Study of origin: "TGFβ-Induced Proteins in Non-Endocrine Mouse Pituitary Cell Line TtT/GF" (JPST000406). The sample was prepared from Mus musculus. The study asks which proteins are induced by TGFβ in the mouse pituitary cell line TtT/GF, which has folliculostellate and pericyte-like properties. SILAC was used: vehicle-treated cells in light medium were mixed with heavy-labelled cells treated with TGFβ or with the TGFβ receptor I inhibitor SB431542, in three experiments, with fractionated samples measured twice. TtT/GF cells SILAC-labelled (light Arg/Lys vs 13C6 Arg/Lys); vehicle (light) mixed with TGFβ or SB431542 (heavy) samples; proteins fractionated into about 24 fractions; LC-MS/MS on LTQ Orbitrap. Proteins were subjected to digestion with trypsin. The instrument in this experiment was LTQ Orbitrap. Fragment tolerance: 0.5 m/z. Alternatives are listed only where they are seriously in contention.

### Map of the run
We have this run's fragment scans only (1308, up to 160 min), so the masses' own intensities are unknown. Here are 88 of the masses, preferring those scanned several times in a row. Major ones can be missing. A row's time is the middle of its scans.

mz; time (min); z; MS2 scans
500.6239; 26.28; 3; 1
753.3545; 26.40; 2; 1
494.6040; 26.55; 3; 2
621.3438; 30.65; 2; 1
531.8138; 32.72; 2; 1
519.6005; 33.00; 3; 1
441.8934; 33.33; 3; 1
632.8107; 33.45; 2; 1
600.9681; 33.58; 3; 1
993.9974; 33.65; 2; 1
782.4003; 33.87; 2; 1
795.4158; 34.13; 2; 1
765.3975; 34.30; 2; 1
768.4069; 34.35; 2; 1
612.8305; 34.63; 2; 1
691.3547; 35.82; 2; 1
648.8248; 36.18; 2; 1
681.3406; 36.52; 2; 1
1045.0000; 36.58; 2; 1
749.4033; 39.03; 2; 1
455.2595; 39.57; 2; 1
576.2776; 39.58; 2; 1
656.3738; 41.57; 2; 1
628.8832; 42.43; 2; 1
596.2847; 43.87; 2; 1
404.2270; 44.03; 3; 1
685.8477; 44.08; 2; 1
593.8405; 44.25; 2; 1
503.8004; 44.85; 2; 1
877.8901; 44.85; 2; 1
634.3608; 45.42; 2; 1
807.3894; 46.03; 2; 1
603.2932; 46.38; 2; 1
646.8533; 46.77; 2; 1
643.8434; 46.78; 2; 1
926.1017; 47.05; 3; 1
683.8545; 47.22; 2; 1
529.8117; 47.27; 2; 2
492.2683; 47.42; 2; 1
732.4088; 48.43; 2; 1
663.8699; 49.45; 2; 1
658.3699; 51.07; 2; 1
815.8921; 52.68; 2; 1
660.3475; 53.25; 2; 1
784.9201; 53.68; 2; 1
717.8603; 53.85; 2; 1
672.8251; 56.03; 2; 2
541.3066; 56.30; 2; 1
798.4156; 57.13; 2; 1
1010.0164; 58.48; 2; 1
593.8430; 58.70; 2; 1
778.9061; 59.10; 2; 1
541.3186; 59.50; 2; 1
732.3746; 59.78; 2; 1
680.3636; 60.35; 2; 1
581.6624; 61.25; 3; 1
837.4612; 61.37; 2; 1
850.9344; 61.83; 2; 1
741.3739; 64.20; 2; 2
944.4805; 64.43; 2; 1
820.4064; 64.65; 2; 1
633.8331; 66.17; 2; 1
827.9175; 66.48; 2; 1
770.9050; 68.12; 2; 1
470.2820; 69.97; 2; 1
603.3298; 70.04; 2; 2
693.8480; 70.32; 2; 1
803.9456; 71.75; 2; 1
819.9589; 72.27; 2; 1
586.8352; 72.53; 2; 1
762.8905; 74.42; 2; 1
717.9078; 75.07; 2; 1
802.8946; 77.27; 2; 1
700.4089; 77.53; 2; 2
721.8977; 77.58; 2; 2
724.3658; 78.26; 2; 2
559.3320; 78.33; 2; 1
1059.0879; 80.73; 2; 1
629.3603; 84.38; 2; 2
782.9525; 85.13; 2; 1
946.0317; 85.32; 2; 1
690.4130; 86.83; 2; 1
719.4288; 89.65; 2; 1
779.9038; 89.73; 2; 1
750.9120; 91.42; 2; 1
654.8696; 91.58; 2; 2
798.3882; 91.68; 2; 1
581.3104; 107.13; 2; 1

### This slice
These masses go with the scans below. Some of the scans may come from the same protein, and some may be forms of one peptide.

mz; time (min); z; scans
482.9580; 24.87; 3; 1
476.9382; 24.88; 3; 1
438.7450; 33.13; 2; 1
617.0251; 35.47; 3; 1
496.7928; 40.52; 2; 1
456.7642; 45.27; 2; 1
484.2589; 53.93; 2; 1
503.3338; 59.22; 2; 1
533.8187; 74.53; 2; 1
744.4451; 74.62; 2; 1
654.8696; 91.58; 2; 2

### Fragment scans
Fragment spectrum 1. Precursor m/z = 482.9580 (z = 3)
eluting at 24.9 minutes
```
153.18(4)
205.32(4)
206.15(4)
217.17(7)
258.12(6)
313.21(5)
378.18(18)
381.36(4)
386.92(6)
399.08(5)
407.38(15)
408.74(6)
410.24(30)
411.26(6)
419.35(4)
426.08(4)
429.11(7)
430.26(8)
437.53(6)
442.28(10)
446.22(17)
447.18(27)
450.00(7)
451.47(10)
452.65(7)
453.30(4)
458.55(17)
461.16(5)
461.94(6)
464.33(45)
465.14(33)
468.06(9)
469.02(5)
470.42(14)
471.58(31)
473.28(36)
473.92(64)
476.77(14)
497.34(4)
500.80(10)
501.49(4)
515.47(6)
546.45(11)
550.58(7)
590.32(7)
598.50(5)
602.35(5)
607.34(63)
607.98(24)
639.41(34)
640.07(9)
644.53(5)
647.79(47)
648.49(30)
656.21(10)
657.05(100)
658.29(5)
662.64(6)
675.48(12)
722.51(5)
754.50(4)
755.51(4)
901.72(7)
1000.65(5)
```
Ion assignments: 153.18: y1 | 217.17: b2-NH3 | 378.18: y6-H2O 2+ or y6-NH3 2+ | 381.36: y3 | 386.92: y6 2+ | 442.28: y7-H2O 2+ | 447.18: b4 | 451.47: y7 2+ | 497.34: y4-H2O | 500.80: y8 2+ | 515.47: y4 | 546.45: b5 | 550.58: y9 2+ | 590.32: b10 2+ | 607.34: y10 2+ | 644.53: y5 | 647.79: b11 2+ | 657.05: y11 2+ | 675.48: b6 | 901.72: y7 | 1000.65: y8
Proposed peptide: K[Label:13C(6)]VNVVEQEK[Label:13C(6)]IDK[Label:13C(6)], probability 0.99

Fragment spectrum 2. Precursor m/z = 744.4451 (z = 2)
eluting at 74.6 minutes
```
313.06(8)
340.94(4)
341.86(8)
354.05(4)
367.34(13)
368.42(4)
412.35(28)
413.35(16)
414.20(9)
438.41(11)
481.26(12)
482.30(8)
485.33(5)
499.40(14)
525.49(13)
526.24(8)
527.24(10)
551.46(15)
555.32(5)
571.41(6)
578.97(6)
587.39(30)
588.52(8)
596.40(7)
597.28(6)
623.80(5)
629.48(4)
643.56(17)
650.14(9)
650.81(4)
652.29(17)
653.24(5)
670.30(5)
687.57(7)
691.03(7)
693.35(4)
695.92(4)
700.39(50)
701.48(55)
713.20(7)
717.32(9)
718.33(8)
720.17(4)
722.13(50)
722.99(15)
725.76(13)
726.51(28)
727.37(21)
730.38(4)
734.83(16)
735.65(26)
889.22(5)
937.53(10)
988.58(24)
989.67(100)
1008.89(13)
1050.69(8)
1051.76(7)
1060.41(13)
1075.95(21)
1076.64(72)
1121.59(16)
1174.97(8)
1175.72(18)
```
Ion assignments: 367.34: y3 | 368.42: y3 iso1 | 412.35: b4 | 438.41: y4 | 481.26: b5-H2O | 499.40: b5 | 551.46: y5 | 596.40: b6 | 643.56: y12-H2O 2+ | 735.65: prec-H2O 2+ | 937.53: b9 | 989.67: y9 | 1050.69: b10 | 1051.76: b10 iso1 | 1076.64: y10 | 1121.59: b11 | 1175.72: y11
Proposed peptide: LAQVSPELVLASVR[Label:13C(6)], probability 0.99

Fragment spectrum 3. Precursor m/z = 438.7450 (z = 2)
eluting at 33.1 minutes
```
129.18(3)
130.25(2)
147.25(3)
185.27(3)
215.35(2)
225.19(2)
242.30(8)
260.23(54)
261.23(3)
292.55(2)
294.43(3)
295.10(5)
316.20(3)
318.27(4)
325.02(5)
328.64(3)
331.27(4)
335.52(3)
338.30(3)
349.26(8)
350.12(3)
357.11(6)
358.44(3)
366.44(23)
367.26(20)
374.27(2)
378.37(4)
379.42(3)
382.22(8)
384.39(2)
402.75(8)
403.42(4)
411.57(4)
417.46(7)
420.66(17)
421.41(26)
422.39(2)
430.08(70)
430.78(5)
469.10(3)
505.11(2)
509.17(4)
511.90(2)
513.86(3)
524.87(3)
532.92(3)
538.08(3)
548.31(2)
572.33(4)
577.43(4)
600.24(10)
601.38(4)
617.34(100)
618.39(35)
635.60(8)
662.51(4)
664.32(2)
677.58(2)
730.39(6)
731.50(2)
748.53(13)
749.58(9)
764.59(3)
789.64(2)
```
Ion assignments: -
Proposed peptide: unidentified

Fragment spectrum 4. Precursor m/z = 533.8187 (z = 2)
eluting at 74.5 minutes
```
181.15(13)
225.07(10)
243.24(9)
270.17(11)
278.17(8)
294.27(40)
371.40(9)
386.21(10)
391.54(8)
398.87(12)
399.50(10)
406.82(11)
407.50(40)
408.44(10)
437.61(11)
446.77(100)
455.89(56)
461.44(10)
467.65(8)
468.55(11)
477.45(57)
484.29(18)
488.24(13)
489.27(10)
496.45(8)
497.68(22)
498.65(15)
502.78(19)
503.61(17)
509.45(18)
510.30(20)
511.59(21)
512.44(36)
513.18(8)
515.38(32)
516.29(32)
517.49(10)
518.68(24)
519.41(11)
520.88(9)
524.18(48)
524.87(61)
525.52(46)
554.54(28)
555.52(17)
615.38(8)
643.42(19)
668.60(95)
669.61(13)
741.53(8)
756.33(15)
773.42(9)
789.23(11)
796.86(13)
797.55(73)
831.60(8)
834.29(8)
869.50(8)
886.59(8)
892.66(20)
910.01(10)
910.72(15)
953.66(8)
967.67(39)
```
Ion assignments: 181.15: y1 | 270.17: b3 | 294.27: y2 | 399.50: y6 2+ or b4 | 407.50: y3 | 408.44: y3 iso1 | 455.89: y7 2+ | 496.45: b5-NH3 | 513.18: b5 | 524.87: prec-H2O 2+ | 554.54: y4 | 643.42: b6-NH3 | 668.60: y5 | 669.61: y5 iso1 | 773.42: b7 | 797.55: y6 | 869.50: b8-NH3 | 886.59: b8 | 892.66: y7-H2O | 910.72: y7 | 967.67: y8
Proposed peptide: VGLENFLLR[Label:13C(6)], probability 0.99

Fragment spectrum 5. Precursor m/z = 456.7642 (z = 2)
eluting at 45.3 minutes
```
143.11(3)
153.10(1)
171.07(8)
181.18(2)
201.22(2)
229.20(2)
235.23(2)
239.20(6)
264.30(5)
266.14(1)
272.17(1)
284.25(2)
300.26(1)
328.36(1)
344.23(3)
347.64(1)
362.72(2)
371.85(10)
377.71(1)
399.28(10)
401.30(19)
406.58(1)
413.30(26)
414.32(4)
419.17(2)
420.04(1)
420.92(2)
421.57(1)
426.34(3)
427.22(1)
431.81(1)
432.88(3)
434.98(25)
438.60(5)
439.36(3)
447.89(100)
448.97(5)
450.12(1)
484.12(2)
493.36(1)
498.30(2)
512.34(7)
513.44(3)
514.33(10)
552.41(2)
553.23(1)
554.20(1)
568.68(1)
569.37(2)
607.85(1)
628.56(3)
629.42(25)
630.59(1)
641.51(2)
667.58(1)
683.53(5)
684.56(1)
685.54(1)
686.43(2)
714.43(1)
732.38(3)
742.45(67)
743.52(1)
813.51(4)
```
Ion assignments: 143.11: a2 | 171.07: b2 | 284.25: b3 | 344.23: y2 | 371.85: y6 2+ | 399.28: b4 | 401.30: y3 | 447.89: prec-H2O 2+ | 512.34: b5 | 513.44: b5 iso1 | 514.33: y4 | 629.42: y5 | 630.59: y5 iso1 | 732.38: b7 | 742.45: y6 | 743.52: y6 iso1 | 813.51: y7
Proposed peptide: VAIDLGYR[Label:13C(6)], probability 0.99

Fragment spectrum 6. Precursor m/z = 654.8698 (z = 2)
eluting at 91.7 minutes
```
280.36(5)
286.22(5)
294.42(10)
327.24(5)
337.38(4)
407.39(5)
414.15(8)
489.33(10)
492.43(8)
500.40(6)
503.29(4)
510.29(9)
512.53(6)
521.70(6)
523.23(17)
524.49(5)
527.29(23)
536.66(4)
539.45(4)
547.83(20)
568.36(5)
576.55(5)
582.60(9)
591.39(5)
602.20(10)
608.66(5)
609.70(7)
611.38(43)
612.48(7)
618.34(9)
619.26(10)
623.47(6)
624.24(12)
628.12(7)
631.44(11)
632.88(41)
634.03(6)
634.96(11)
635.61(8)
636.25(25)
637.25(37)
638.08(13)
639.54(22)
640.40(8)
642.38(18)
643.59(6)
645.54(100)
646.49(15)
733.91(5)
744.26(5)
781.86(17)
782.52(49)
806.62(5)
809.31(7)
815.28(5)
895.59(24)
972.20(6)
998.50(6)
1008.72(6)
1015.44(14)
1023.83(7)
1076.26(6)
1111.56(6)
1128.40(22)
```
Ion assignments: 286.22: b3 | 294.42: y2 | 407.39: y3 | 414.15: b4 | 510.29: b5-NH3 | 512.53: y8 2+ | 527.29: b5 | 547.83: y9 2+ | 618.34: y5-NH3 | 635.61: y5 | 645.54: prec-H2O 2+ | 782.52: y6 | 895.59: y7 | 998.50: b9-NH3 | 1015.44: b9 | 1111.56: b10-NH3 | 1128.40: b10
Proposed peptide: DVAQIFNNILR[Label:13C(6)], probability 0.99

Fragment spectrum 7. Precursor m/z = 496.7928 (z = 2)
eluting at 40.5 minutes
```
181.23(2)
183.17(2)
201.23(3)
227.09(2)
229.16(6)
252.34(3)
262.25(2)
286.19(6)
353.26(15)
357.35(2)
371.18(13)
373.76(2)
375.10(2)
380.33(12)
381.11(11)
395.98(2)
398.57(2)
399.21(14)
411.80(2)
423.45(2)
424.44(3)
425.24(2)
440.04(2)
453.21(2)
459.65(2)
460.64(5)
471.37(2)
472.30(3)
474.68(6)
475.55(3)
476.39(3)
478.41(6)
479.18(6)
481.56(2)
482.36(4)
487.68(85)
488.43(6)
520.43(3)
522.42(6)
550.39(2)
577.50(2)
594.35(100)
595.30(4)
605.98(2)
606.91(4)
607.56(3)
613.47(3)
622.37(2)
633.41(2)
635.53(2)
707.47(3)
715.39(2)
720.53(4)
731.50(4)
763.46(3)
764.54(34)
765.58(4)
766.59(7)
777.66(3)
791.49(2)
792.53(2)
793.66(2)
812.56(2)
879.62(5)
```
Ion assignments: 201.23: a2 | 229.16: b2 | 252.34: y2 | 286.19: b3 | 371.18: a4 | 380.33: y3 | 399.21: b4 | 482.36: b5-H2O | 487.68: prec-H2O 2+ | 594.35: y5 | 613.47: b6 | 707.47: y6 | 764.54: y7 | 765.58: y7 iso1 | 812.56: b8 | 879.62: y8
Proposed peptide: IDGITIQAR[Label:13C(6)], probability 0.99

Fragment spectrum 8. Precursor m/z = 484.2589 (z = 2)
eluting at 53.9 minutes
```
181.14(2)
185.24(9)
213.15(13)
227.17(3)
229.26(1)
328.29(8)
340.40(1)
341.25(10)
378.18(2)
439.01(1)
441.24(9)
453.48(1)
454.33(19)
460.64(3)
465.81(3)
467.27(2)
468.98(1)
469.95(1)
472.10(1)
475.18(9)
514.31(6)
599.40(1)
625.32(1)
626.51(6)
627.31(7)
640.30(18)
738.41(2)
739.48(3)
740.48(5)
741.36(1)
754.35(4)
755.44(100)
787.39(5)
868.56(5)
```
Ion assignments: 181.14: y1 | 185.24: a2 | 213.15: b2 | 328.29: b3 | 341.25: y2 | 454.33: y3 | 475.18: prec-H2O 2+ | 514.31: b4 | 627.31: b5 | 640.30: y4 | 738.41: y5-NH3 | 755.44: y5 | 787.39: b6 | 868.56: y6
Proposed peptide: VLDWIC[Carbamidomethyl]R[Label:13C(6)], probability 0.99

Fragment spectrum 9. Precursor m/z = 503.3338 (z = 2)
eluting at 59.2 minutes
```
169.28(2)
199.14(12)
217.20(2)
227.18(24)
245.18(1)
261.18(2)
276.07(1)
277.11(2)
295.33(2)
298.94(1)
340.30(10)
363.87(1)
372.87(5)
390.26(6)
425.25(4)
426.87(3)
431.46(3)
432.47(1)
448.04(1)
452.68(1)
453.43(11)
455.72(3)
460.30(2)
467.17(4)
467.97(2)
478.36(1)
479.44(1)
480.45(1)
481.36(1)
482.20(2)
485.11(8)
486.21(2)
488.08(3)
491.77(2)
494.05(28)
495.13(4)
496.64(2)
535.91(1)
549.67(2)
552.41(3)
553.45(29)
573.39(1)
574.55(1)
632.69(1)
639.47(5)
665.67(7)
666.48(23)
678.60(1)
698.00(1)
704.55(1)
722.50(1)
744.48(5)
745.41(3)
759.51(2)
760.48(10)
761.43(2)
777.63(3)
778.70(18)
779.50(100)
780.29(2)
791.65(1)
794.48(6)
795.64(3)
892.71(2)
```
Ion assignments: 199.14: a2 | 227.18: b2 | 340.30: b3 | 390.26: y7 2+ | 453.43: b4 | 553.45: y5 | 639.47: b6 | 666.48: y6 | 779.50: y7
Proposed peptide: LILIGETIK[Label:13C(6)], probability 0.99

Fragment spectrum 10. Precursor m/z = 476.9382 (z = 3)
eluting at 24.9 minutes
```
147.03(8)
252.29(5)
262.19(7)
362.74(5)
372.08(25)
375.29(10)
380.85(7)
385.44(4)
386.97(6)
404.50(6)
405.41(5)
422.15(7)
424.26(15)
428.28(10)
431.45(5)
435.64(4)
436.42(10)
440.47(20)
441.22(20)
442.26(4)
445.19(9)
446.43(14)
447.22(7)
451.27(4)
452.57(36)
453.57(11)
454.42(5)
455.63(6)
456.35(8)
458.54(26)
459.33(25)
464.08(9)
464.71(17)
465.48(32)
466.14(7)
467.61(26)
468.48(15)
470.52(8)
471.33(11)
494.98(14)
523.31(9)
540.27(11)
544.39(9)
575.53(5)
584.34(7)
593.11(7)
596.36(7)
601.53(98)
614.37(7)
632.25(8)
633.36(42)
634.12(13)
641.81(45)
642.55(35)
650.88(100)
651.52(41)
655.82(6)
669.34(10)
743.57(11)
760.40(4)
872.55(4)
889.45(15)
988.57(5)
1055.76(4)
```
Ion assignments: 147.03: y1 | 252.29: y4 2+ | 262.19: y2 | 375.29: y3 | 380.85: y6 2+ | 424.26: b4-NH3 | 428.28: b11 3+ or y11-H2O 3+ | 436.42: y7-H2O 2+ | 441.22: b4 | 442.26: b4 iso1 | 445.19: y7 2+ | 464.08: b8 2+ | 494.98: y8 2+ | 523.31: b5-NH3 | 540.27: b5 | 544.39: y9 2+ | 584.34: b10 2+ | 601.53: y10 2+ | 614.37: y5-H2O | 632.25: y5 | 641.81: b11 2+ | 650.88: y11 2+ | 669.34: b6 | 760.40: y6 | 889.45: y7 | 988.57: y8
Proposed peptide: KVNVVEQEKIDK, probability 0.99

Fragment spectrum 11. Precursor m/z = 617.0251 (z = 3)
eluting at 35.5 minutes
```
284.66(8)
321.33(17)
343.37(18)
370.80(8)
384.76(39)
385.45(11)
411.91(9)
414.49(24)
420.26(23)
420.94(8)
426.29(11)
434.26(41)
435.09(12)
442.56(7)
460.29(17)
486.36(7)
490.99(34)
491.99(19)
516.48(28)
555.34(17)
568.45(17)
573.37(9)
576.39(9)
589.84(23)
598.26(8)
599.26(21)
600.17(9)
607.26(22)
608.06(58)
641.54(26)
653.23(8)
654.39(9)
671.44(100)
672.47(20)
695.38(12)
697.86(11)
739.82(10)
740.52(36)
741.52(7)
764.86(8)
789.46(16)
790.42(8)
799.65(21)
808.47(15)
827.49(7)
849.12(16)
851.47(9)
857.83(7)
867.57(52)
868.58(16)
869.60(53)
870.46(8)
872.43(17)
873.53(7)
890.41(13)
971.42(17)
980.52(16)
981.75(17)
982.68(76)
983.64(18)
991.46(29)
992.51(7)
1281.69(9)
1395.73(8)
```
Ion assignments: 321.33: y3 | 370.80: y7 2+ | 384.76: b7 2+ | 434.26: b8 2+ | 460.29: b4 | 490.99: b9 2+ | 555.34: b10 2+ | 568.45: y5 | 589.84: y11 2+ | 641.54: b12 2+ | 654.39: b6-NH3 | 671.44: b6 | 672.47: b6 iso1 | 695.38: y13 2+ | 697.86: b13 2+ | 740.52: y7 | 741.52: y7 iso1 | 764.86: b14 2+ | 799.65: y15-H2O 2+ | 808.47: y15 2+ | 849.12: b16 2+ | 867.57: b8 | 868.58: b8 iso1 | 869.60: y8 | 870.46: y8 iso1 | 980.52: b9 | 982.68: y9 | 983.64: y9 iso1 | 1281.69: b12
Proposed peptide: AR[Label:13C(6)]PEPNPVIEGDLK[Label:13C(6)]PAK[Label:13C(6)], probability 0.99

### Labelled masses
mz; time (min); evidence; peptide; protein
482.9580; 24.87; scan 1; K[Label:13C(6)]VNVVEQEK[Label:13C(6)]IDK[Label:13C(6)]; Eno1
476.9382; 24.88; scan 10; KVNVVEQEKIDK; Eno1
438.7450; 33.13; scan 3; unknown; -
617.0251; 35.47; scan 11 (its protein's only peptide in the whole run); AR[Label:13C(6)]PEPNPVIEGDLK[Label:13C(6)]PAK[Label:13C(6)]; Ndufa8 (rests on one peptide)
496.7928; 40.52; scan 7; IDGITIQAR[Label:13C(6)]; Sptan1
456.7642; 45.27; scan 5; VAIDLGYR[Label:13C(6)]; Akr1b1
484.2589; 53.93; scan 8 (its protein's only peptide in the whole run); VLDWIC[Carbamidomethyl]R[Label:13C(6)]; Pck2 (rests on one peptide)
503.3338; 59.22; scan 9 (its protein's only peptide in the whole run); LILIGETIK[Label:13C(6)]; Ptgs1 (or a close relative) (rests on one peptide)
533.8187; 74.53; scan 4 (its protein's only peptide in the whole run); VGLENFLLR[Label:13C(6)]; Snx4 (rests on one peptide)
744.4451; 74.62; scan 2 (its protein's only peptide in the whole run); LAQVSPELVLASVR[Label:13C(6)]; Xpot (rests on one peptide)
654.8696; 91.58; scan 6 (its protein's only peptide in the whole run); DVAQIFNNILR[Label:13C(6)]; Cab39 (rests on one peptide)